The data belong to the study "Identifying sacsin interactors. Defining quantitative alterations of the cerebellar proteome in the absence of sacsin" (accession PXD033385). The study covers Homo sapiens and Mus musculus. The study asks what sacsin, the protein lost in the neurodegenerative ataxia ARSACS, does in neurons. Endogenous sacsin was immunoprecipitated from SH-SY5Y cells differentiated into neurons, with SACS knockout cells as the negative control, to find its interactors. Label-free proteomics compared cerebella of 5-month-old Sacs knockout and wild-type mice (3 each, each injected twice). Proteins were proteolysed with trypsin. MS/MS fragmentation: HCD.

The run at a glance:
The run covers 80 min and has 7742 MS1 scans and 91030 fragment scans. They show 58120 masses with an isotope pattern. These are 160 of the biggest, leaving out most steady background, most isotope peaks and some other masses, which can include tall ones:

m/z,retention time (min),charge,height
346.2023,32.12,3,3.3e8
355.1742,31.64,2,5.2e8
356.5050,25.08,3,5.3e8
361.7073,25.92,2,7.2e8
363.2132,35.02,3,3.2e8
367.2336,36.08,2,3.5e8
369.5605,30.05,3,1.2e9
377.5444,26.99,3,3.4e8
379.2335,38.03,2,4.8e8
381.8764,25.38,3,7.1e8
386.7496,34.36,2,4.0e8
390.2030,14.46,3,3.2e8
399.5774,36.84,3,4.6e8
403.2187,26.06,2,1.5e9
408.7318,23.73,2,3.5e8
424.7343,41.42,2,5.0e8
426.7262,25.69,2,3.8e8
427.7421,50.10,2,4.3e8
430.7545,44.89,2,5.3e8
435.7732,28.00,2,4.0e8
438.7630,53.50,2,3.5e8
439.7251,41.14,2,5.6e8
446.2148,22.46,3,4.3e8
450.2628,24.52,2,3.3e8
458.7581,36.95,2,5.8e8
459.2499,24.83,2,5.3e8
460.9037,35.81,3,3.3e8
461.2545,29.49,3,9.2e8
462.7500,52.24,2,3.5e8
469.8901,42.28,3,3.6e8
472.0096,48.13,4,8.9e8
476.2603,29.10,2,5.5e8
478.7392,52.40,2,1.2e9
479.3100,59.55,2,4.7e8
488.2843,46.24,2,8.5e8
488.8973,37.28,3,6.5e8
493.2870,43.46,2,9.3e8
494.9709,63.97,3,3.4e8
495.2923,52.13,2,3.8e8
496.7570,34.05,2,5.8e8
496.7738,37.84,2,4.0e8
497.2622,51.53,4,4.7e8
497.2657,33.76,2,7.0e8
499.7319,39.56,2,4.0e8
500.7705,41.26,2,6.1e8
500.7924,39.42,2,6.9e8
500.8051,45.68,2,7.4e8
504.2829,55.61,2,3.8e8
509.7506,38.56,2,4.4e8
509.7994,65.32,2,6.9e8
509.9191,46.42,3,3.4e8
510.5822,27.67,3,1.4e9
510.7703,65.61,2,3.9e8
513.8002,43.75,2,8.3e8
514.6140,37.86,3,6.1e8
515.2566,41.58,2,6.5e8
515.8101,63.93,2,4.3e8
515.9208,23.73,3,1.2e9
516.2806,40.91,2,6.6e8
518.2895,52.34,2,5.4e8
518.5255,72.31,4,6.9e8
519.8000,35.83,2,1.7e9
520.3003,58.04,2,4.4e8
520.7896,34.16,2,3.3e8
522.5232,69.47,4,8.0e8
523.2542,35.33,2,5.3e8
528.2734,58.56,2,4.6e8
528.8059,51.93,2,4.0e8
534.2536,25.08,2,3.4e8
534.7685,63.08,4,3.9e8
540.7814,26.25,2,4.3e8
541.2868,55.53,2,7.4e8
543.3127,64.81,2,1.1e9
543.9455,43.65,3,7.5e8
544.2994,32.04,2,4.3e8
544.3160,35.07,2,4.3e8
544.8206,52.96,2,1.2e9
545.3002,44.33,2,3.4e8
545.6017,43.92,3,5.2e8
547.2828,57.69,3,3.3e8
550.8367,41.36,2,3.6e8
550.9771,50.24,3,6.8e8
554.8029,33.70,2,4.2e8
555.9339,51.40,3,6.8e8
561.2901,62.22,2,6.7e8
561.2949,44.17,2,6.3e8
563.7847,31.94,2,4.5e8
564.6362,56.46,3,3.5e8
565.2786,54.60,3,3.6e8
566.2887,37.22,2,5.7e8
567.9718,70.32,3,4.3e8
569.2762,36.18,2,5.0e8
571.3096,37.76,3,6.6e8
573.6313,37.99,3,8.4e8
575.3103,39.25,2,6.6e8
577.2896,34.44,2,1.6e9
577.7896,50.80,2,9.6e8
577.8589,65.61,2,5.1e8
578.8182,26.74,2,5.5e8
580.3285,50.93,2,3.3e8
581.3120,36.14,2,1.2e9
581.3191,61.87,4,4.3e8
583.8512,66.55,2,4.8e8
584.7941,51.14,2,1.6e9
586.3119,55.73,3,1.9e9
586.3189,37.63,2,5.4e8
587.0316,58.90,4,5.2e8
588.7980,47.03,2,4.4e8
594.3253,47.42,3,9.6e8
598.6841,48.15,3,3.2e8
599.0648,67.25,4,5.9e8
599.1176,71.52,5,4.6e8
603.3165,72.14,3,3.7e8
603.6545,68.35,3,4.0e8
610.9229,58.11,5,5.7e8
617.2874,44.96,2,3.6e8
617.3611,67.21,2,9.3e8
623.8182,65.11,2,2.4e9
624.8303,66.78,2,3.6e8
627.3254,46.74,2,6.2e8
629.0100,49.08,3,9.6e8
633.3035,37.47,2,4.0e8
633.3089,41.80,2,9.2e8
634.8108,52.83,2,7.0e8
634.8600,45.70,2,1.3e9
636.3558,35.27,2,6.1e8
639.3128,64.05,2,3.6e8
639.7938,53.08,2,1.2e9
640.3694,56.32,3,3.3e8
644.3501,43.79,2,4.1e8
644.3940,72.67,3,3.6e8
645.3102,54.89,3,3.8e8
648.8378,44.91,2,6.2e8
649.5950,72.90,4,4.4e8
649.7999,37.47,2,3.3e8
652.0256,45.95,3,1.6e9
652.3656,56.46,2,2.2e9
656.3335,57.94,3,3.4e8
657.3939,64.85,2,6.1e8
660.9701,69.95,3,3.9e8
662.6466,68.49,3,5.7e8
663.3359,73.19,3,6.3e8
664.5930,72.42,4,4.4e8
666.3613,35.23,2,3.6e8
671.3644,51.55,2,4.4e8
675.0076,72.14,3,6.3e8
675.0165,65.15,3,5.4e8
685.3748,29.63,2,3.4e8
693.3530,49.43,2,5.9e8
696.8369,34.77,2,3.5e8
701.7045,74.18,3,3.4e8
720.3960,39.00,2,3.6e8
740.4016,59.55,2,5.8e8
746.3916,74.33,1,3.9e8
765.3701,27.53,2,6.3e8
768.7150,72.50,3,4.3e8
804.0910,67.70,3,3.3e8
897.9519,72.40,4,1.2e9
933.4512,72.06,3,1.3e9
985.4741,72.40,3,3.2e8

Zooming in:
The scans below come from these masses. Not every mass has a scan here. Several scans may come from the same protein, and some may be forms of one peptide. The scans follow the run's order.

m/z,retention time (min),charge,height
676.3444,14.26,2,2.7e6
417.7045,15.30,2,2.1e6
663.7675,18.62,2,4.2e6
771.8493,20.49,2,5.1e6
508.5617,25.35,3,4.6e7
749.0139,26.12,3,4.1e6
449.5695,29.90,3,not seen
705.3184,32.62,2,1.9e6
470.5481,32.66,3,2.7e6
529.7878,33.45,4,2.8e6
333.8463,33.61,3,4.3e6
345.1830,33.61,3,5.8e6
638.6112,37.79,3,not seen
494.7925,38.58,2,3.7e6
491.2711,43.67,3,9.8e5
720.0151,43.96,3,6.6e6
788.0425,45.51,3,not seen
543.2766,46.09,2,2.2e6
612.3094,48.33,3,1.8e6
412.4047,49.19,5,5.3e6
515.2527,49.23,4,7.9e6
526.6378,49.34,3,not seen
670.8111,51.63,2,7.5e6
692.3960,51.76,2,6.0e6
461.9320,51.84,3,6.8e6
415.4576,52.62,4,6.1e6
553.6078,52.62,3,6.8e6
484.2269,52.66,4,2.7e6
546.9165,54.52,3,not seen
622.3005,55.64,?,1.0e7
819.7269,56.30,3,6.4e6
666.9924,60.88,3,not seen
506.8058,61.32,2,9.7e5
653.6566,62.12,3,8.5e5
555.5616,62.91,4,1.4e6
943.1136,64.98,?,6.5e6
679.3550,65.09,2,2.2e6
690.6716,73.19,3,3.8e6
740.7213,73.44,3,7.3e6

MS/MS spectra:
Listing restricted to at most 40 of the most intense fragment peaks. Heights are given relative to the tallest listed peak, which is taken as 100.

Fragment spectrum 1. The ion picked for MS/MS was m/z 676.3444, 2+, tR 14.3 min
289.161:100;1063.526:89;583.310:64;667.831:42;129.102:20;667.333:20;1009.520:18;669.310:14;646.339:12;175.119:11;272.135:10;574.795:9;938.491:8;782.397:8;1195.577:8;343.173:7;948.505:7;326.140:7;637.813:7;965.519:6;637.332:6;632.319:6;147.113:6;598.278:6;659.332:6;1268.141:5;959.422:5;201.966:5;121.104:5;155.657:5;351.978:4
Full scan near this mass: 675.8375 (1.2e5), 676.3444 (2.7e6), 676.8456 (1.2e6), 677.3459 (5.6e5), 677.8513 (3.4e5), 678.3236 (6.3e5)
Proposed peptide: ADRAGVLAGHDNR, probability 0.99
Source protein: Guanine nucleotide-binding protein G(I)/G(S)/G(T) subunit beta-1 (Gnb1, P62874)
Fragment assignments: y1 (175.119); y2 (289.161); y5 (598.278); y6 (669.310); y7 (782.397); y9 (938.491); y10 (1009.520); y11++ (583.310); b3 (343.173); b10 (948.505); b11 (1063.526); y2-NH3 (272.135); y11-NH3++ (574.795); y12-NH3++ (632.319); b3-NH3 (326.140); precursor-H2O++ (667.333); precursor-NH3++ (667.831)

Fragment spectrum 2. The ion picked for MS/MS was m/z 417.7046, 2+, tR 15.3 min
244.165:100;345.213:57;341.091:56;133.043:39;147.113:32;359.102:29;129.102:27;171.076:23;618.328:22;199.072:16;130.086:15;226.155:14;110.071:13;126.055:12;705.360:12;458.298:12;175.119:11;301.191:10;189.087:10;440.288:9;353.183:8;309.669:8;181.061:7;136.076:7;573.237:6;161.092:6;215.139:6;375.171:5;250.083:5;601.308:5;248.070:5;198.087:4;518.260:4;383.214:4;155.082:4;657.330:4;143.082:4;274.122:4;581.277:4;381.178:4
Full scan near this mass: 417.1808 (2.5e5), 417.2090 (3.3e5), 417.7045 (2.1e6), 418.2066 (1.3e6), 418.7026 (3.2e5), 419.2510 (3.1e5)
Proposed peptide: ESC[Carbamidomethyl]LTPK, probability 0.99
Source protein: Albumin (Alb, P07724)
Fragment assignments: y1 (147.113); y2 (244.165); y3 (345.213); y4 (458.298); y5 (618.328); y5++ (309.669); y6 (705.360); y6++ (353.183); y1-H2O (129.102); y1-NH3 (130.086); y2-H2O (226.155); y4-H2O (440.288); b2-H2O (199.072); b3-H2O (359.102); b5-H2O (573.237); a2 (189.087); LT internal (215.139); SC[Carbamidomethyl] internal (248.070); C[Carbamidomethyl]L internal (274.122); C[Carbamidomethyl]LT internal (375.171); imm(C(cam)) (133.043)

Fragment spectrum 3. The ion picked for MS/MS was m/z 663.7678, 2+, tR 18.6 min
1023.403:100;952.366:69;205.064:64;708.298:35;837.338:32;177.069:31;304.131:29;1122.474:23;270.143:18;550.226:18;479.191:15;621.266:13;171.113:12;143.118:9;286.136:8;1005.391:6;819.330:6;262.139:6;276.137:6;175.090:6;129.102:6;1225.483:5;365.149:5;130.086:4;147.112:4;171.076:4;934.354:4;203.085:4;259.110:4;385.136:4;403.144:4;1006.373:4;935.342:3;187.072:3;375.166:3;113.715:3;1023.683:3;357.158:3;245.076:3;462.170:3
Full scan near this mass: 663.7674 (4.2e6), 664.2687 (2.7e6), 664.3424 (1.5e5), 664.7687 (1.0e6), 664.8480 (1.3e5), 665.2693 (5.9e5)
Proposed peptide: TCVADESAANCDK, probability 0.99
Source protein: Albumin (Alb, P07724)
Fragment assignments: y1 (147.112); y2 (262.139); y3 (365.149); y4 (479.191); y5 (550.226); y6 (621.266); y7 (708.298); y8 (837.338); y9 (952.366); y10 (1023.403); y11 (1122.474); y12 (1225.483); b2 (205.064); b3 (304.131); b4 (375.166); y1-H2O (129.102); y1-NH3 (130.086); y8-H2O (819.330); y9-H2O (934.354); y9-NH3 (935.342); y10-H2O (1005.391); y10-NH3 (1006.373); b4-H2O (357.158); a2 (177.069); a3 (276.137); VA-CO internal (143.118); VA internal (171.113); CV-CO internal (175.090); AD internal (187.072); CV internal (203.085); DE internal (245.076); ADES internal (403.144)

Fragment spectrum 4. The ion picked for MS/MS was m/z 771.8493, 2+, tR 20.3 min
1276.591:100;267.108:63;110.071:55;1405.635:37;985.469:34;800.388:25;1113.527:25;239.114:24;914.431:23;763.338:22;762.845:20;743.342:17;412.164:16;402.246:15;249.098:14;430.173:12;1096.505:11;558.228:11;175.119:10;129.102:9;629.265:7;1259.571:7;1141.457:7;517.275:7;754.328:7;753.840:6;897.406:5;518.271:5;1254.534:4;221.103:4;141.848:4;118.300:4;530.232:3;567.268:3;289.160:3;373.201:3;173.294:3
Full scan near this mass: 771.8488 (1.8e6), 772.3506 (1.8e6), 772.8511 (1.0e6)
Proposed peptide: HEYQANGPEDLNR, probability 0.99
Source protein: Destrin (Dstn, Q9R0P5)
Fragment assignments: y1 (175.119); y2 (289.160); y3 (402.246); y4 (517.275); y7 (800.388); y8 (914.431); y9 (985.469); y10 (1113.527); y11 (1276.591); y12 (1405.635); b2 (267.108); b3 (430.173); b4 (558.228); b5 (629.265); b10 (1141.457); b11 (1254.534); y8-NH3 (897.406); y10-NH3 (1096.505); y11-NH3 (1259.571); b2-H2O (249.098); b3-H2O (412.164); a2 (239.114); a4 (530.232); precursor-H2O++ (762.845); precursor-NH3++ (763.338); imm(H) (110.071)

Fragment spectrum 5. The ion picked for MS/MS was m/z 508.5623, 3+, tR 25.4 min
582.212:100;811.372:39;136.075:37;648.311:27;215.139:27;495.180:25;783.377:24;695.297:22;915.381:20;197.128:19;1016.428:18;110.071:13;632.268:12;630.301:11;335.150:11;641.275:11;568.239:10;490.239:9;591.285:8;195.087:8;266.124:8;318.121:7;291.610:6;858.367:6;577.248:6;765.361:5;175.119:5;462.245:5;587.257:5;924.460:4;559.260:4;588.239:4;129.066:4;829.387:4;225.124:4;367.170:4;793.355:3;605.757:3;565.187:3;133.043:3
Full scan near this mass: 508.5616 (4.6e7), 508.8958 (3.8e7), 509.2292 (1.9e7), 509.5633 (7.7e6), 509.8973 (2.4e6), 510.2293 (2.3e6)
Proposed peptide: ELAGHTGYLSC[Carbamidomethyl]C[Carbamidomethyl]R, probability 0.99
Source protein: Guanine nucleotide-binding protein G(I)/G(S)/G(T) subunit beta-1 (Gnb1, P62874)
Fragment assignments: y1 (175.119); y2 (335.150); y3 (495.180); y4 (582.212); y4++ (291.610); y5 (695.297); y6 (858.367); y7 (915.381); y8 (1016.428); y9++ (577.248); y10++ (605.757); y11++ (641.275); b8 (829.387); y2-NH3 (318.121); y4-NH3 (565.187); y9-H2O++ (568.239); y11-H2O++ (632.268); b2-H2O (225.124); b5-H2O (490.239); b6-H2O (591.285); b7-H2O (648.311); b8-H2O (811.372); b9-H2O (924.460); a2 (215.139); AG internal (129.066); GH internal (195.087); AGH internal (266.124); AGHT internal (367.170); imm(H) (110.071); imm(C(cam)) (133.043); imm(Y) (136.075)

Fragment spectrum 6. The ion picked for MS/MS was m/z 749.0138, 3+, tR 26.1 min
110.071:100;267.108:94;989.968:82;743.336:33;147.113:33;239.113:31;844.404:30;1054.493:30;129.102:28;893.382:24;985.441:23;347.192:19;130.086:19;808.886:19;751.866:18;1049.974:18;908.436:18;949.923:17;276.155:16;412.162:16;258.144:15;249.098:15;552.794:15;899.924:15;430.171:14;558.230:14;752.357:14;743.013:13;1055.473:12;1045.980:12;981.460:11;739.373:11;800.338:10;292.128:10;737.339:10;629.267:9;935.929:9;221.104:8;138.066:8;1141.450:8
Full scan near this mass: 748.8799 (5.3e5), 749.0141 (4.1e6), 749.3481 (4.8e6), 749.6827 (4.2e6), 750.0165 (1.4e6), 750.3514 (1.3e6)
Relative to scan 4, the neutral mass is about 702.34 Da heavier. Recurring here: that scan's b2, b3, b4, b5 and b10.
Proposed peptide: HEYQANGPEDLNRTC[Carbamidomethyl]IAEK, probability 0.99
Source protein: Destrin (Dstn, Q9R0P5)
Fragment assignments: y1 (147.113); y2 (276.155); y3 (347.192); y9++ (552.794); y13++ (751.866); y14++ (808.886); y15++ (844.404); y16++ (908.436); y17++ (989.968); y18++ (1054.493); b2 (267.108); b3 (430.171); b4 (558.230); b5 (629.267); b7 (800.338); b10 (1141.450); b15++ (893.382); b16++ (949.923); b17++ (985.441); b18++ (1049.974); y1-H2O (129.102); y1-NH3 (130.086); y2-H2O (258.144); y16-NH3++ (899.924); y17-NH3++ (981.460); y18-NH3++ (1045.980); b2-H2O (249.098); b3-H2O (412.162); a2 (239.113); precursor-H2O+++ (743.013); precursor-NH3+++ (743.336); YQ internal (292.128); imm(H) (110.071)

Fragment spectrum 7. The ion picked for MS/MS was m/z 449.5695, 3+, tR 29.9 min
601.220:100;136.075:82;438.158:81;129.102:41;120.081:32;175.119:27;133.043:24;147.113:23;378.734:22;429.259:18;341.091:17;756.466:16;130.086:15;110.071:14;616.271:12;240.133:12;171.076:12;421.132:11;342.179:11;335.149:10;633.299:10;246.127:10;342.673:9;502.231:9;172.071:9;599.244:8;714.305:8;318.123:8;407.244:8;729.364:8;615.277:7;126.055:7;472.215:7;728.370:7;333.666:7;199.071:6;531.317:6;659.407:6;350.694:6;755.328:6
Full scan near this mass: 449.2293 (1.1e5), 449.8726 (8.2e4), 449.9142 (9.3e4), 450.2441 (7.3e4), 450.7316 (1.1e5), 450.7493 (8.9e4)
Proposed peptide: ESC[Carbamidomethyl]LTPKLDGVK, probability 0.90
Source protein: Albumin (Alb, P07724)
Fragment assignments: y1 (147.113); y5 (531.317); y6 (659.407); y7 (756.466); y7++ (378.734); y8++ (429.259); y1-H2O (129.102); y1-NH3 (130.086); b2-H2O (199.071); imm(C(cam)) (133.043)

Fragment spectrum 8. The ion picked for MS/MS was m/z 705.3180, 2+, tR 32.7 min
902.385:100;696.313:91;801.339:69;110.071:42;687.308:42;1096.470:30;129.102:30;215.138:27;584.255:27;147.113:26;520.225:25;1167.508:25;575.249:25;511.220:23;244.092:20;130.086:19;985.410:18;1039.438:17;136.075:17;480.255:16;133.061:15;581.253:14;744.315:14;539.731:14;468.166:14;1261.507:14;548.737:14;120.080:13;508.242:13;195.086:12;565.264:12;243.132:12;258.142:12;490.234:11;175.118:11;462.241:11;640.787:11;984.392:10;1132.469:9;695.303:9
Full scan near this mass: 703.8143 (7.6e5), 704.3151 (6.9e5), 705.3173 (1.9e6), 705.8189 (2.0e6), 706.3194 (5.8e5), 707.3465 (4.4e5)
Relative to scan 5, this peptide measures about 114.04 Da lighter. The peaks in common include scan 5's y1. Moved by the same mass: that scan's y4 to 468.166, y5 to 581.253, y6 to 744.315, y7 to 801.339, y8 to 902.385.
Proposed peptide: ELAGHTGYLSCCR, probability 0.99
Source protein: Guanine nucleotide-binding protein G(I)/G(S)/G(T) subunit beta-1 (Gnb1, P62874)
Fragment assignments: y1 (175.118); y4 (468.166); y5 (581.253); y6 (744.315); y7 (801.339); y8 (902.385); y9 (1039.438); y9++ (520.225); y10 (1096.470); y10++ (548.737); y11 (1167.508); y11++ (584.255); y12++ (640.787); b2 (243.132); b5 (508.242); y9-H2O++ (511.220); y10-H2O++ (539.731); y11-H2O++ (575.249); b5-H2O (490.234); a2 (215.138); a5 (480.255); precursor-H2O++ (696.313); GH internal (195.086); imm(H) (110.071); imm(Y) (136.075)

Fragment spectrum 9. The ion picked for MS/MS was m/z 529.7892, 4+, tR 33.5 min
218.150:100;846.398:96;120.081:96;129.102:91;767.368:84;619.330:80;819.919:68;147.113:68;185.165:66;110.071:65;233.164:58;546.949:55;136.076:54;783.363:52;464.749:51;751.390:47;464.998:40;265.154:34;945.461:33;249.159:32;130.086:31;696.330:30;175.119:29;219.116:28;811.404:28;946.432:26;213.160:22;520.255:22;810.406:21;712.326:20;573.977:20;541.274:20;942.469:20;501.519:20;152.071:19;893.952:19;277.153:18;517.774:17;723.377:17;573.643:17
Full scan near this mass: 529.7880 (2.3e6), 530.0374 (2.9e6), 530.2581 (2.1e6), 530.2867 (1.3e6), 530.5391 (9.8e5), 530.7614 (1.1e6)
Proposed peptide: LFHVRPVTQTDVYRADAK, probability 0.90
Source protein: Rho-associated protein kinase 2 (Rock2, P70336)
Fragment assignments: y1 (147.113); y2 (218.150); y6 (723.377); y15+++ (573.643); y16+++ (619.330); y16++++ (464.749); y17++++ (501.519); y1-H2O (129.102); y1-NH3 (130.086); a2 (233.164); imm(H) (110.071); imm(F) (120.081); imm(Y) (136.076); y16++++ 13C (464.998); y15+++ 13C (573.977)

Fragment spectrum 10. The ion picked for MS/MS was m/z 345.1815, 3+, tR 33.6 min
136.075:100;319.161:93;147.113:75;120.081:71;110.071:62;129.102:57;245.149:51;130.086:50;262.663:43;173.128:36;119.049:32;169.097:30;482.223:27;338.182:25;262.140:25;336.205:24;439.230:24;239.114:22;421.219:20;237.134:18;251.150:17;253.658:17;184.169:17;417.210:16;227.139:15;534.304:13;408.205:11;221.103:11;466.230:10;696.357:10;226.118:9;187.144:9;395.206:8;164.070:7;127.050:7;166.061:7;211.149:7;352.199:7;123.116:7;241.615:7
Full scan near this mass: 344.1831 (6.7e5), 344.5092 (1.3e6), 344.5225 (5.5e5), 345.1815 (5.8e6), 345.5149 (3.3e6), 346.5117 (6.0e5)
Proposed peptide: none found

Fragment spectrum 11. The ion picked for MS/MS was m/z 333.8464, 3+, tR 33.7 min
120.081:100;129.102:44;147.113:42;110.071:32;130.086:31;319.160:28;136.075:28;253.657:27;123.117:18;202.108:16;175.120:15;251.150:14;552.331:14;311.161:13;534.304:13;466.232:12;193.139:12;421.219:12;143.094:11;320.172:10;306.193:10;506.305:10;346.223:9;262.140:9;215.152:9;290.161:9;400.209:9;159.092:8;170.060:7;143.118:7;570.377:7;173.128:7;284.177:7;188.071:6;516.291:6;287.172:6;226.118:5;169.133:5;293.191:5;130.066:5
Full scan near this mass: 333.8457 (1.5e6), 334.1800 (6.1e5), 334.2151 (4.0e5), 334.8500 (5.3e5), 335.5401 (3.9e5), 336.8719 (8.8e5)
Proposed peptide: SLHT[Dehydrated]LFGDK, probability 0.80; or S[Dehydrated]LHTLFGDK, probability 0.10
The peaks do not settle the modification site.
Source protein: Albumin (Alb, P07724)
Fragment assignments (top candidate): y1 (147.113); y2 (262.140); y3 (319.160); y4 (466.232); y5++ (290.161); y7++ (400.209); b4 (421.219); b5 (534.304); y1-H2O (129.102); y1-NH3 (130.086); b3-H2O (320.172); b4-H2O++ (202.108); b5-H2O (516.291); a2 (173.128); a5 (506.305); LH internal (251.150); imm(H) (110.071); imm(F) (120.081)

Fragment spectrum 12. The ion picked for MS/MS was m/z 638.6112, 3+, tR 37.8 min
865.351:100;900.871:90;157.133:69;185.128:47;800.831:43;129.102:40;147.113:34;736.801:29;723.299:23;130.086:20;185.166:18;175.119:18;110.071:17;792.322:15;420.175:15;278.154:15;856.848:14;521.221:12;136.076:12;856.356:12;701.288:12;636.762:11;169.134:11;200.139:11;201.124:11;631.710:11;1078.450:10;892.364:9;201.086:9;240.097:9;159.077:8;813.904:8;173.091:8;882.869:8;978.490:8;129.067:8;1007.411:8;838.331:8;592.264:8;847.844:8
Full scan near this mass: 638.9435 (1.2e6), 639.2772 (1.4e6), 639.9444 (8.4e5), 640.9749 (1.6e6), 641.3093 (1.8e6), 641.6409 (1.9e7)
Proposed peptide: LAEQAERYDDMAT[Dehydrated]C[Carbamidomethyl]MK, probability 0.90
Source protein: 14-3-3 protein theta (Ywhaq, P68254)
Fragment assignments: y1 (147.113); y2 (278.154); y4 (521.221); y6 (723.299); y7 (838.331); y10++ (636.762); y11++ (701.288); y12++ (736.801); y13++ (800.831); y14++ (865.351); y15++ (900.871); b2 (185.128); y1-H2O (129.102); y1-NH3 (130.086); y3-H2O (420.175); y13-NH3++ (792.322); y15-NH3++ (892.364); a2 (157.133); AE-CO internal (173.091); AE internal (201.086); imm(Y) (136.076)

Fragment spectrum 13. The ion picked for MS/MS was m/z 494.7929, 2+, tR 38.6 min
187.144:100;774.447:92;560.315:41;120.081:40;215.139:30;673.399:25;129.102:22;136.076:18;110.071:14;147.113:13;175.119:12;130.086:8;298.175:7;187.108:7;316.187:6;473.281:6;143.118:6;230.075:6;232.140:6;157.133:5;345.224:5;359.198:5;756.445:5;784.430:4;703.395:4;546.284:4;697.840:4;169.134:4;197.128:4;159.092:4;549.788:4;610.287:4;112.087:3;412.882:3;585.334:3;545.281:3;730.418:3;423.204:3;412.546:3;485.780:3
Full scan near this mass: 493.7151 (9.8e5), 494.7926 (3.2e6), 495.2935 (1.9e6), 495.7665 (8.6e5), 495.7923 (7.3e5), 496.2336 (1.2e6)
Proposed peptide: TLTLSQIGR, probability 0.99
Source protein: 26S proteasome non-ATPase regulatory subunit 5 (Psmd5, Q8BJY1)
Fragment assignments: y1 (175.119); y2 (232.140); y3 (345.224); y4 (473.281); y5 (560.315); y6 (673.399); y7 (774.447); b2 (215.139); b3 (316.187); b2-H2O (197.128); b3-H2O (298.175); a2 (187.144); imm(R-NH3) (112.087)

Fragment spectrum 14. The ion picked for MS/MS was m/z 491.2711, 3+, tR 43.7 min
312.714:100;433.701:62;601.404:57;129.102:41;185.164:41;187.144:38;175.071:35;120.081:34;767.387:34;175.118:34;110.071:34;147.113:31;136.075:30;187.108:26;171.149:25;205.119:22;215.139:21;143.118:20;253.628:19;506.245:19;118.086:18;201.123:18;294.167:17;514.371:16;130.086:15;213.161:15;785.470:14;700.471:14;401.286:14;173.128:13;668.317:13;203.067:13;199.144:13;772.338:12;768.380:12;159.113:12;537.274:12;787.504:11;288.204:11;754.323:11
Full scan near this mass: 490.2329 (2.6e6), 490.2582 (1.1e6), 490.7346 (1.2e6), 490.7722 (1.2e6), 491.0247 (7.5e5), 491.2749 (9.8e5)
Proposed peptide: no confident match

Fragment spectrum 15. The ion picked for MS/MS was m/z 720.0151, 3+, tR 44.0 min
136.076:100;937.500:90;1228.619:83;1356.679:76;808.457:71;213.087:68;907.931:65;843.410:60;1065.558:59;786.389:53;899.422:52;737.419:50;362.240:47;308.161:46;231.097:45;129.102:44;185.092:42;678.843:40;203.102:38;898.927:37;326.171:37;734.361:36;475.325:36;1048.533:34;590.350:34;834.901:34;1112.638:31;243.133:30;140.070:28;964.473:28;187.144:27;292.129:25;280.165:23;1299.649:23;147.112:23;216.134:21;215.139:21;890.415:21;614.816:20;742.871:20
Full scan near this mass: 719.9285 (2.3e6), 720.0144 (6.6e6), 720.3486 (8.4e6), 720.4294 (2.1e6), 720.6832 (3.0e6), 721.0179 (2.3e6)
Proposed peptide: Q[Deamidated]TIENSQGAYQEAFDISKK, probability 0.99
Source protein: 14-3-3 protein theta (Ywhaq, P68254)
Fragment assignments: y1 (147.112); y3 (362.240); y4 (475.325); y5 (590.350); y6 (737.419); y7 (808.457); y8 (937.500); y9 (1065.558); y10 (1228.619); y10++ (614.816); y11 (1299.649); y12 (1356.679); y12++ (678.843); y13++ (742.871); y14++ (786.389); y15++ (843.410); y16++ (907.931); y17++ (964.473); b2 (231.097); y1-H2O (129.102); y9-NH3 (1048.533); y13-NH3++ (734.361); y15-NH3++ (834.901); y16-H2O++ (898.927); y16-NH3++ (899.422); b2-H2O (213.087); b3-H2O (326.171); a2 (203.102); TI-CO internal (187.144); TI internal (215.139); SK internal (216.134); IE internal (243.133); YQ internal (292.129); imm(Y) (136.076)

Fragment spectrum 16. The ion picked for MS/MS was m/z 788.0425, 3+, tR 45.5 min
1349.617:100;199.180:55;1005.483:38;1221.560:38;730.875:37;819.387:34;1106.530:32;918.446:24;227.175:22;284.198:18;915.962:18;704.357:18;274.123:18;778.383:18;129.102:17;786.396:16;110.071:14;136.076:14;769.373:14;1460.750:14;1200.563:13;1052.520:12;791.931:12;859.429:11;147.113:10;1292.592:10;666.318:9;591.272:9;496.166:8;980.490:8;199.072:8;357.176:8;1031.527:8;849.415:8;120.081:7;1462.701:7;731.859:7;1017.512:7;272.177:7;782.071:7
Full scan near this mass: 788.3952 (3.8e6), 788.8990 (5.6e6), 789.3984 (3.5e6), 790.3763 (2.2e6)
Proposed peptide: EEGSELEQPFAQATSSVGPDRK, probability 0.90
Source protein: Scaffold attachment factor B1 (Safb, D3YXK2) (or a close relative)
Fragment assignments: y1 (147.113); y14 (1460.750); y14++ (730.875); y16++ (859.429); y17++ (915.962); y18++ (980.490); y20++ (1052.520); y1-H2O (129.102); y15-NH3++ (786.396); imm(F) (120.081)
Further peaks fit a co-eluting peptide: ILGADTSVDLEETGR (2+, m/z 788.40): b2 (227.175); b3 (284.198); y5 (591.272); y6 (704.357); y7 (819.387); y8 (918.446); y9 (1005.483); y10 (1106.530); y11 (1221.560); y12 (1292.592); y13 (1349.617); y14 (1462.701)

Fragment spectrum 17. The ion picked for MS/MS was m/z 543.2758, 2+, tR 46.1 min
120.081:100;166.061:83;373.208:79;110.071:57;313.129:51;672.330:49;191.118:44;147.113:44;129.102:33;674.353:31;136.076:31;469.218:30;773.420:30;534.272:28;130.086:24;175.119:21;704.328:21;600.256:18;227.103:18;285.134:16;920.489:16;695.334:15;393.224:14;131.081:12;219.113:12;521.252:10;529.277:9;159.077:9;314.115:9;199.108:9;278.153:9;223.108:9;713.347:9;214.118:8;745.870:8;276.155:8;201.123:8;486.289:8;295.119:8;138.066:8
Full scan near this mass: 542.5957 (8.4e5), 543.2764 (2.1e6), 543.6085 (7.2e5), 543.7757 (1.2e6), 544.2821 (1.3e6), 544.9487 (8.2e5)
Proposed peptide: [Formyl]-HFVGMLPEK, probability 0.90
Source protein: Destrin (Dstn, Q9R0P5)
Fragment assignments: y1 (147.113); y2 (276.155); y3 (373.208); y4 (486.289); y6 (674.353); y7 (773.420); y8 (920.489); b1 (166.061); b2 (313.129); b4 (469.218); b5 (600.256); b6 (713.347); y1-H2O (129.102); y1-NH3 (130.086); b2-H2O (295.119); b6-H2O (695.334); a1 (138.066); a2 (285.134); precursor-H2O++ (534.272); PE-CO internal (199.108); PE internal (227.103); imm(H) (110.071); imm(F) (120.081)

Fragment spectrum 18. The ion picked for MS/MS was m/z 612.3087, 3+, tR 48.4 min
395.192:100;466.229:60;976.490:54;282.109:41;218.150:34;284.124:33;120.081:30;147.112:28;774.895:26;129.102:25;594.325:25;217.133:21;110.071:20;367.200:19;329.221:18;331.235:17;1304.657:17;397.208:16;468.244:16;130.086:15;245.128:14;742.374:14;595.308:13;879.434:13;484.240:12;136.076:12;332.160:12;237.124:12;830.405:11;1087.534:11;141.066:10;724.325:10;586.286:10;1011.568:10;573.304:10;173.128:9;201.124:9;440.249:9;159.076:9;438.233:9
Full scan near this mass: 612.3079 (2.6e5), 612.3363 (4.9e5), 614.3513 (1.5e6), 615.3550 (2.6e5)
Proposed peptide: ASQPFSIQPHGVFYEK, probability 0.99
Source protein: Hephaestin (Heph, Q9Z0Z4)
Fragment assignments: y1 (147.112); y4 (586.286); y6 (742.374); y7 (879.434); y8 (976.490); y11 (1304.657); y13++ (774.895); b2 (159.076); y1-H2O (129.102); y1-NH3 (130.086); y14-NH3++ (830.405); b2-H2O (141.066); PFS internal (332.160); PFSIQ internal (573.304); imm(H) (110.071); imm(F) (120.081); imm(Y) (136.076)

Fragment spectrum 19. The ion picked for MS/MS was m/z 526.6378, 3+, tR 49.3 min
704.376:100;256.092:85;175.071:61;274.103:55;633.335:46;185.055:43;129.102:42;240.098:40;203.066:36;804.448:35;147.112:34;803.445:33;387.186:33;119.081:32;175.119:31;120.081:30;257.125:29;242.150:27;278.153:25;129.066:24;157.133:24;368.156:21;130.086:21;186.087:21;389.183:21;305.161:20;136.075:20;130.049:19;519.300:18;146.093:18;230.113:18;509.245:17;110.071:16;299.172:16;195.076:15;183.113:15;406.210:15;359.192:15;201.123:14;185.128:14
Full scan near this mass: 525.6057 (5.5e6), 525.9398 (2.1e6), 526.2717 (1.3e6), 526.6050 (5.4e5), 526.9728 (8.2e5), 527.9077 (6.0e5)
Proposed peptide: LNDGHVVTLGLLAQK, probability 0.60; or PLQRRRPGTGPWR with an M+1 precursor, probability 0.05
More than one peptide fits the precursor and some of the fragments.
Source protein: Ras-specific guanine nucleotide-releasing factor 1 (Rasgrf1, P27671), if the peptide is right
Fragment assignments (top candidate): y1 (147.112); y1-H2O (129.102); y1-NH3 (130.086); b7-H2O++ (359.192); imm(H) (110.071)
Further peaks fit a co-eluting peptide: DSAIQQQVANLQMK (3+, m/z 525.27): b2 (203.066); b3 (274.103); y2 (278.153); b4 (387.186); y3 (406.210); y5 (633.335); y6 (704.376); y7 (803.445)

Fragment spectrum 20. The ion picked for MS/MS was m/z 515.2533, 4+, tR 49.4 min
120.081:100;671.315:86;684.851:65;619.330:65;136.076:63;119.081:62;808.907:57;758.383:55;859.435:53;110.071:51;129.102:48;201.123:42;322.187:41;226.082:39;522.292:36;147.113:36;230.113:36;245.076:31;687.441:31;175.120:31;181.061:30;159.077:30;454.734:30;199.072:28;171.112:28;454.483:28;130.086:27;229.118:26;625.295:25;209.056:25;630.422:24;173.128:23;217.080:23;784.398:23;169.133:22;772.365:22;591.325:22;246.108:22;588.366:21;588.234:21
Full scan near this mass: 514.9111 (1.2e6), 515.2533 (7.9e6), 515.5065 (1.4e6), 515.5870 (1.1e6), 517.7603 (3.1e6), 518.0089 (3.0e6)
Proposed peptide: ENPTTFMGHYLHEVARR, probability 0.90
Source protein: Albumin (Alb, P07724)
Fragment assignments: y1 (175.120); y8++ (522.292); y10++ (619.330); y11++ (684.851); y12++ (758.383); y13++ (808.907); y14++ (859.435); y15++++ (454.483); b2-H2O (226.082); VA internal (171.112); EV-CO internal (201.123); EV internal (229.118); imm(H) (110.071); imm(F) (120.081); imm(Y) (136.076); y15++++ 13C (454.734)

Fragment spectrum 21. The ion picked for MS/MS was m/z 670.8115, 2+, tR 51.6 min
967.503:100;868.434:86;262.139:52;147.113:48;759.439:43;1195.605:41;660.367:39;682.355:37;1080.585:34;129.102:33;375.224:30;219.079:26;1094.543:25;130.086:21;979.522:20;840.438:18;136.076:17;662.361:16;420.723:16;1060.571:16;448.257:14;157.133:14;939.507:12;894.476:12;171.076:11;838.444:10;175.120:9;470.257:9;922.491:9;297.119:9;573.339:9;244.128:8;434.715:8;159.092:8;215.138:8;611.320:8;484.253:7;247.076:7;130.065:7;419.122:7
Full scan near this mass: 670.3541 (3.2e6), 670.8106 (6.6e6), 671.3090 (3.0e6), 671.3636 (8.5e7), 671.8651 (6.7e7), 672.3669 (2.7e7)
Proposed peptide: DMDGYVSGLEVR, probability 0.99
Source protein: Epidermal growth factor receptor substrate 15 (Eps15, P42567)
Fragment assignments: y1 (175.120); y5 (573.339); y6 (660.367); y7 (759.439); y8 (922.491); y9 (979.522); y10 (1094.543); b2 (247.076); b4 (419.122); a2 (219.079); VSG internal (244.128); imm(Y) (136.076)

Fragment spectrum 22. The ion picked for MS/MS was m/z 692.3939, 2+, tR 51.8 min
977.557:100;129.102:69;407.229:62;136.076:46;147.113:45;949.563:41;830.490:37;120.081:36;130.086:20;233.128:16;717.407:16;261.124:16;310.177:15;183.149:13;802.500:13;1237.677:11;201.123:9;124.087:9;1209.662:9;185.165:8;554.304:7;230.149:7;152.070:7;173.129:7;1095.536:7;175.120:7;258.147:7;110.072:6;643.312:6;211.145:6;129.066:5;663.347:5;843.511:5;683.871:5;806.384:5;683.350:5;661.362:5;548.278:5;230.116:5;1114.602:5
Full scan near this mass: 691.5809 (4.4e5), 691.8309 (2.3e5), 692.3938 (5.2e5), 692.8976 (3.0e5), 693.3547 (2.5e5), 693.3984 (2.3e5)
Proposed peptide: LRYVANLFPYK, probability 0.70; or LRYVANIFPYK, probability 0.30
I/L variants: identical fragment masses.
Source protein: Inorganic pyrophosphatase (Ppa1, Q9D819) (or a close relative)
Fragment assignments (top candidate): y1 (147.113); y2 (310.177); y3 (407.229); y4 (554.304); y9 (1114.602); b6 (717.407); b7 (830.490); b8 (977.557); b10 (1237.677); y1-H2O (129.102); y1-NH3 (130.086); a7 (802.500); a8 (949.563); PY-CO internal (233.128); PY internal (261.124); imm(F) (120.081); imm(Y) (136.076)

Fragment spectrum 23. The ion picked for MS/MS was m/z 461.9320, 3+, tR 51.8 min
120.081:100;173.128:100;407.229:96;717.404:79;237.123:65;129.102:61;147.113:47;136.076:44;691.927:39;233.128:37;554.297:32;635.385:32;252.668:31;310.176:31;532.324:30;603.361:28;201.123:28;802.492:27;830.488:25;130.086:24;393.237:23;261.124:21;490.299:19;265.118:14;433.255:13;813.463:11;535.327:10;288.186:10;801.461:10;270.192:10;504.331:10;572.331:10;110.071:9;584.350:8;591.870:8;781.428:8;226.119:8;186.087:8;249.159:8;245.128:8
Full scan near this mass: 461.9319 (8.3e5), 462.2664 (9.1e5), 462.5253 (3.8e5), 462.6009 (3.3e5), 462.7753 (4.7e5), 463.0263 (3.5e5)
Proposed peptide: LRYVANLFPYK, probability 0.70; or LRYVANIFPYK, probability 0.30
I/L variants: identical fragment masses.
Source protein: Inorganic pyrophosphatase (Ppa1, Q9D819) (or a close relative)
Fragment assignments (top candidate): y1 (147.113); y2 (310.176); y3 (407.229); y4 (554.297); y6 (781.428); b2 (270.192); b3 (433.255); b4 (532.324); b5 (603.361); b6 (717.404); b7 (830.488); y1-H2O (129.102); y1-NH3 (130.086); b7-NH3 (813.463); a4 (504.331); a7 (802.492); AN internal (186.087); PY-CO internal (233.128); FP internal (245.128); PY internal (261.124); imm(F) (120.081); imm(Y) (136.076)

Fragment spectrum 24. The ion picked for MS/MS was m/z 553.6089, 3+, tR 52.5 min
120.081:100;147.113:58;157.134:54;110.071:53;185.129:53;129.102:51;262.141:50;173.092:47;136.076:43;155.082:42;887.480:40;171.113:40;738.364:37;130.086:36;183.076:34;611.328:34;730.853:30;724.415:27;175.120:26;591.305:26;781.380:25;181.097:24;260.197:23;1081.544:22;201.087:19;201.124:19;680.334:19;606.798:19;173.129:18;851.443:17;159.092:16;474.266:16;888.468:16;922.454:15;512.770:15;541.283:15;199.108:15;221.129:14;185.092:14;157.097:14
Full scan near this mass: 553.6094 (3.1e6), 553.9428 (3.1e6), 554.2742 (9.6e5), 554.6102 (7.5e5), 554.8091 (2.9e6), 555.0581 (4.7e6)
Proposed peptide: PTTFMGHYLHEVAR, probability 0.99
Source protein: Albumin (Alb, P07724)
Fragment assignments: y1 (175.120); y4 (474.266); y5 (611.328); y6 (724.415); y7 (887.480); y8++ (512.770); y9 (1081.544); y9++ (541.283); y10++ (606.798); y11++ (680.334); y12++ (730.853); y13++ (781.380); b2 (199.108); b2-H2O (181.097); a2 (171.113); imm(H) (110.071); imm(F) (120.081); imm(Y) (136.076)

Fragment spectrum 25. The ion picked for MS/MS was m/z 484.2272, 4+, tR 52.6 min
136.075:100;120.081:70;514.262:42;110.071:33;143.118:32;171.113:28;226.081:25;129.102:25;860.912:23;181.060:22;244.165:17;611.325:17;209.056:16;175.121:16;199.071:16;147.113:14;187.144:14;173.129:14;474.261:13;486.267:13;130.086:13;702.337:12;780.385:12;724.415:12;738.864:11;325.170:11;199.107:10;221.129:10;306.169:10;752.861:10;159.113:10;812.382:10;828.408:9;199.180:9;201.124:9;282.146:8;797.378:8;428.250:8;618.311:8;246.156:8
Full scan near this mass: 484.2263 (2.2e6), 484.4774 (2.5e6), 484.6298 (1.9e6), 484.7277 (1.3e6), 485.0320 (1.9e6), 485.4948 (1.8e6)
Proposed peptide: ENPTTFM[Dioxidation]GHYLHEVAR, probability 0.35
Source protein: Albumin (Alb, P07724), if the peptide is right
Fragment assignments: y1 (175.121); y2 (246.156); y4 (474.261); y5 (611.325); y5++ (306.169); y6 (724.415); y13++ (797.378); b2-H2O (226.081); VA-CO internal (143.118); VA internal (171.113); PT internal (199.107); imm(H) (110.071); imm(F) (120.081); imm(Y) (136.075)

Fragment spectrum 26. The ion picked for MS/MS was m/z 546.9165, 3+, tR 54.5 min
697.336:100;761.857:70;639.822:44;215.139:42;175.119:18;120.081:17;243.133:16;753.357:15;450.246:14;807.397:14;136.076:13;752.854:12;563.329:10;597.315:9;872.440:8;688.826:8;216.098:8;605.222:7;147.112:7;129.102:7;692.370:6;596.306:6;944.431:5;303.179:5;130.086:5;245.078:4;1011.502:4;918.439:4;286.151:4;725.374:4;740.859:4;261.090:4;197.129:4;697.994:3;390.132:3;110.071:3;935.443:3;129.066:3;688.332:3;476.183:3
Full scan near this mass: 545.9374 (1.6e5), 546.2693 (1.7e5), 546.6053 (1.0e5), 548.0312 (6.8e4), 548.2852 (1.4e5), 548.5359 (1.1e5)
Proposed peptide: SQMEEVQDELFQR, probability 0.99
Source protein: Epidermal growth factor receptor kinase substrate 8 (Eps8, Q08509)
Fragment assignments: y1 (175.119); y2 (303.179); y3 (450.246); y4 (563.329); y5 (692.370); y6 (807.397); b2 (216.098); b4 (476.183); b5 (605.222); y2-NH3 (286.151); y7-NH3 (918.439); MEE internal (390.132); imm(F) (120.081)

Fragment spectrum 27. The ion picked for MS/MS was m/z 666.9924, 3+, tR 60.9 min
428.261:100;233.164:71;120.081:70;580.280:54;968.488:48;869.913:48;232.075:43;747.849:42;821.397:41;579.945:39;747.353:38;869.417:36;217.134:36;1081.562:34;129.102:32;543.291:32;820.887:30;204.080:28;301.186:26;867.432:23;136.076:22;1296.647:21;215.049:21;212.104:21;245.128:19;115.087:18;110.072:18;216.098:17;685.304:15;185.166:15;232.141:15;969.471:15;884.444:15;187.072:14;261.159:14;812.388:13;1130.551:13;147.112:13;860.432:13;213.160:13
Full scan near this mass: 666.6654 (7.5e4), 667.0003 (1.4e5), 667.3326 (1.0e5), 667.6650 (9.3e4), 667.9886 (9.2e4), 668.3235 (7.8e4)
Proposed peptide: AC[Carbamidomethyl]ADATLSQITN[Ammonia-loss]NIDPVGR, probability 0.20; or AC[Carbamidomethyl]ADATLSQITNN[Ammonia-loss]IDPVGR, probability 0.20
The peaks do not settle the modification site.
Source protein: Guanine nucleotide-binding protein G(I)/G(S)/G(T) subunit beta-1 (Gnb1, P62874), if the peptide is right
Fragment assignments (top candidate): y2 (232.141); y4 (428.261); y5 (543.291); y8 (867.432); y9 (968.488); y10 (1081.562); y12 (1296.647); y17++ (884.444); b2 (232.075); b7-H2O (685.304); a2 (204.080)

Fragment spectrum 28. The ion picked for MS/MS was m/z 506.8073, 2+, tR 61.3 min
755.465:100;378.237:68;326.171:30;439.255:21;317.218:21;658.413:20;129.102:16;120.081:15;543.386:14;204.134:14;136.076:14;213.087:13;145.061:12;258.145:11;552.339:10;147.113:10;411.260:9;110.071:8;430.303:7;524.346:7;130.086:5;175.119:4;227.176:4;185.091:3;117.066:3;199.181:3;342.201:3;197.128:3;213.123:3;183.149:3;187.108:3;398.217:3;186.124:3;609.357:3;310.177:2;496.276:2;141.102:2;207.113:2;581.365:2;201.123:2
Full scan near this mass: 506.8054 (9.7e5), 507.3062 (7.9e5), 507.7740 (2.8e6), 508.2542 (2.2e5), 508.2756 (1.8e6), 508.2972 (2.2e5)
Proposed peptide: SGLPDLILGK, probability 0.99
Source protein: Epidermal growth factor receptor substrate 15 (Eps15, P42567)
Fragment assignments: y1 (147.113); y2 (204.134); y3 (317.218); y4 (430.303); y5 (543.386); y6 (658.413); y7 (755.465); y7++ (378.237); b2 (145.061); b3 (258.145); y1-H2O (129.102); y1-NH3 (130.086); y2-H2O (186.124); y2-NH3 (187.108); a2 (117.066); PD-CO internal (185.091); LI-CO internal (199.181); PD internal (213.087); LI internal (227.176); LPD internal (326.171); DLI internal (342.201); LPDL internal (439.255); PDLIL internal (552.339); PDLILG internal (609.357)

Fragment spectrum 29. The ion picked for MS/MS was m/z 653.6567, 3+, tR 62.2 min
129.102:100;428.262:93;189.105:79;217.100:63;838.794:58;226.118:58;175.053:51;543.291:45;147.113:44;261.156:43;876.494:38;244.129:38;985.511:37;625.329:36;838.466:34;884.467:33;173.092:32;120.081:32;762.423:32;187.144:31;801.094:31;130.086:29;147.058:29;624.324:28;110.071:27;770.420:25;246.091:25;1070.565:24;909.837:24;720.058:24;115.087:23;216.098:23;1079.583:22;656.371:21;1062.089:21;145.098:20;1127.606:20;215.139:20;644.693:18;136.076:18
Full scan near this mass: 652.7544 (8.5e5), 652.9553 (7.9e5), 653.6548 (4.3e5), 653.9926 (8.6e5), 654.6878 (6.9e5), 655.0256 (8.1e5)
Proposed peptide: ACADATLSQITNNIDPVGR, probability 0.90
Source protein: Guanine nucleotide-binding protein G(I)/G(S)/G(T) subunit beta-1 (Gnb1, P62874)
Fragment assignments: y4 (428.262); y5 (543.291); y6 (656.371); y7 (770.420); y8 (884.467); y9 (985.511); b2 (175.053); b3 (246.091); a2 (147.058)

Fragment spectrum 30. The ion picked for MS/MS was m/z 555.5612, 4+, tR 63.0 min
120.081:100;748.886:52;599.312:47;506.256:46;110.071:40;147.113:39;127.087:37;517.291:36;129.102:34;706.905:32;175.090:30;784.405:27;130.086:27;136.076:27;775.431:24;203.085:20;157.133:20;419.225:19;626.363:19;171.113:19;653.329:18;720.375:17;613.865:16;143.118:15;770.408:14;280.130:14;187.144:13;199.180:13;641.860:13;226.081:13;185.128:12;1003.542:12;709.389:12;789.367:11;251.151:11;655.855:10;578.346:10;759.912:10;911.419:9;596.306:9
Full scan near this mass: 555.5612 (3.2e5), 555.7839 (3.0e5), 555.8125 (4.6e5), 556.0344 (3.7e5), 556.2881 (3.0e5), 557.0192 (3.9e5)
Proposed peptide: ENVTLLHWAAINNRIDLVK, probability 0.90
Source protein: Palmitoyltransferase ZDHHC17 (Zdhhc17, Q80TN5)
Fragment assignments: y1 (147.113); y10++ (578.346); y11++ (613.865); y12++ (706.905); y13++ (775.431); y13+++ (517.291); y16+++ (626.363); y1-H2O (129.102); y1-NH3 (130.086); b2-H2O (226.081); imm(H) (110.071)
Further peaks fit a co-eluting peptide: WRYPSLSLHGIEGAFSGSGAK (4+, m/z 555.78): y5 (419.225); y6 (506.256); y7 (653.329); b8 (1003.542)

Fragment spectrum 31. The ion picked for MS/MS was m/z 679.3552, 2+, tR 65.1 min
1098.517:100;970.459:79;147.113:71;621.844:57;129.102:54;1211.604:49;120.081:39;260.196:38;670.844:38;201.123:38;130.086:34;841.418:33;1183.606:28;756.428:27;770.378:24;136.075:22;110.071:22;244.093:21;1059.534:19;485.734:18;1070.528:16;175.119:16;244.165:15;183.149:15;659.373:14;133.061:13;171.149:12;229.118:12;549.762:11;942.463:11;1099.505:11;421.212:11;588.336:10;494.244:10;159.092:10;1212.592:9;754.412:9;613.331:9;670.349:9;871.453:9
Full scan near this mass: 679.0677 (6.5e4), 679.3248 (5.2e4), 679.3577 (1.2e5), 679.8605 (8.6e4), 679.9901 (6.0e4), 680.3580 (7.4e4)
Proposed peptide: DQLRQEAEQLK, probability 0.99
Source protein: Guanine nucleotide-binding protein G(I)/G(S)/G(T) subunit beta-1 (Gnb1, P62874)
Fragment assignments: y1 (147.113); y2 (260.196); y5 (588.336); y10++ (621.844); b2 (244.093); b6 (770.378); b7 (841.418); b7++ (421.212); b8 (970.459); b8++ (485.734); b9 (1098.517); b9++ (549.762); b10 (1211.604); y1-H2O (129.102); y1-NH3 (130.086); y10-NH3++ (613.331); a8 (942.463); a9 (1070.528); a10 (1183.606); precursor-H2O++ (670.349); precursor-NH3++ (670.844)

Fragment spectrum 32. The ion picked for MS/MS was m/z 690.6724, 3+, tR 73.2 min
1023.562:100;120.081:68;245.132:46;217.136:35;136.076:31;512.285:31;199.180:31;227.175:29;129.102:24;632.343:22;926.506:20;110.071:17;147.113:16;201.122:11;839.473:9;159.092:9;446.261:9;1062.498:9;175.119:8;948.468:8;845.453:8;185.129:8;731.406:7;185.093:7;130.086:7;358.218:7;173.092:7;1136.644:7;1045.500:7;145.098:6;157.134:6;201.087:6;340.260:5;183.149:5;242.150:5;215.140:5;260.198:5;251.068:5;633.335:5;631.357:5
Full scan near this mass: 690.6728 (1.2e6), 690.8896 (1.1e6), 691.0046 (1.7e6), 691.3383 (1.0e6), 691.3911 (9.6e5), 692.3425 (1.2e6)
Proposed peptide: LLLAGYDDFNCNVWDALK, probability 0.99
Source protein: Guanine nucleotide-binding protein G(I)/G(S)/G(T) subunit beta-1 (Gnb1, P62874)
Fragment assignments: y1 (147.113); y2 (260.198); y4 (446.261); y5 (632.343); y6 (731.406); y7 (845.453); y8 (948.468); y9 (1062.498); b2 (227.175); b3 (340.260); y1-H2O (129.102); y1-NH3 (130.086); a2 (199.180); LA-CO internal (157.134); LA internal (185.129); LAG internal (242.150); imm(F) (120.081); imm(Y) (136.076); imm(W) (159.092)

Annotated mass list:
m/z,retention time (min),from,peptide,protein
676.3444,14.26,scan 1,ADRAGVLAGHDNR,Gnb1
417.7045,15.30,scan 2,ESC[Carbamidomethyl]LTPK,Alb
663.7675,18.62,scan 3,TCVADESAANCDK,Alb
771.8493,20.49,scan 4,HEYQANGPEDLNR,Dstn
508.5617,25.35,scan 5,ELAGHTGYLSC[Carbamidomethyl]C[Carbamidomethyl]R,Gnb1
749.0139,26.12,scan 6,HEYQANGPEDLNRTC[Carbamidomethyl]IAEK,Dstn
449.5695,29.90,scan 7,ESC[Carbamidomethyl]LTPKLDGVK,Alb
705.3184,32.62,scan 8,ELAGHTGYLSCCR,Gnb1
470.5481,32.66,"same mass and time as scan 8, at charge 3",ELAGHTGYLSCCR,Gnb1
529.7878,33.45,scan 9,LFHVRPVTQTDVYRADAK,Rock2
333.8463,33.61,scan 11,SLHT[Dehydrated]LFGDK (site uncertain),Alb
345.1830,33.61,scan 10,unknown,-
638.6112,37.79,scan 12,LAEQAERYDDMAT[Dehydrated]C[Carbamidomethyl]MK,Ywhaq
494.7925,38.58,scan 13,TLTLSQIGR,Psmd5
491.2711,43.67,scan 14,unknown,-
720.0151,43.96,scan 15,Q[Deamidated]TIENSQGAYQEAFDISKK,Ywhaq
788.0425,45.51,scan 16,EEGSELEQPFAQATSSVGPDRK,Safb (or a close relative)
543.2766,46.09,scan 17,[Formyl]-HFVGMLPEK,Dstn
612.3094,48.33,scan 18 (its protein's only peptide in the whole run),ASQPFSIQPHGVFYEK,Heph (rests on one peptide)
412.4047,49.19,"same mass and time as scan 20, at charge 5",ENPTTFMGHYLHEVARR,Alb
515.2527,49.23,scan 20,ENPTTFMGHYLHEVARR,Alb
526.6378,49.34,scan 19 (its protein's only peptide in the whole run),LNDGHVVTLGLLAQK (uncertain),"Rasgrf1, if the peptide is right (rests on one peptide)"
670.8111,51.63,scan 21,DMDGYVSGLEVR,Eps15
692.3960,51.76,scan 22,LRYVANLFPYK (I or L uncertain),Ppa1 (or a close relative)
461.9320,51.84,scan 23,LRYVANLFPYK (I or L uncertain),Ppa1 (or a close relative)
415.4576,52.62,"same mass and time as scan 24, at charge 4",PTTFMGHYLHEVAR,Alb
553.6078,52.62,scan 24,PTTFMGHYLHEVAR,Alb
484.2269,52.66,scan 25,ENPTTFM[Dioxidation]GHYLHEVAR (only a guess),"Alb, if the peptide is right"
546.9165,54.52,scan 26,SQMEEVQDELFQR,Eps8
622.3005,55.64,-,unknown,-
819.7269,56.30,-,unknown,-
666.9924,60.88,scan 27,AC[Carbamidomethyl]ADATLSQITN[Ammonia-loss]NIDPVGR (only a guess),"Gnb1, if the peptide is right"
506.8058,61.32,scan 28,SGLPDLILGK,Eps15
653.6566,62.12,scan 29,ACADATLSQITNNIDPVGR,Gnb1
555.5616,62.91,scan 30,ENVTLLHWAAINNRIDLVK,Zdhhc17
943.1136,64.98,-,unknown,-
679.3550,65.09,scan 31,DQLRQEAEQLK,Gnb1
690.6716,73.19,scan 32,LLLAGYDDFNCNVWDALK,Gnb1
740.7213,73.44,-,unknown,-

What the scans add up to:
- Scans 1, 5, 8, 29, 31 and 32: 5 peptides of Guanine nucleotide-binding protein G(I)/G(S)/G(T) subunit beta-1 (Gnb1, P62874). These scans cover residues 5-15, 24-42, 138-150 and 284-314 of its 340 residues. Scan 27 may belong here too.
- Scans 2, 3, 7, 11, 20 and 24: 6 peptides of Albumin (Alb, P07724). These scans cover residues 76-97, 153-169 and 199-210 of its 608 residues. Scan 25 may belong here too.
- Scans 4, 6 and 17: 3 peptides of Destrin (Dstn, Q9R0P5). These scans cover residues 70-78 and 133-151 of its 165 residues.
- Scans 12 and 15: 2 peptides of 14-3-3 protein theta (Ywhaq, P68254). These scans cover residues 12-27 and 140-158 of its 245 residues.
- Scans 21 and 28: 2 peptides of Epidermal growth factor receptor substrate 15 (Eps15, P42567). These scans cover residues 46-55 and 238-249 of its 897 residues.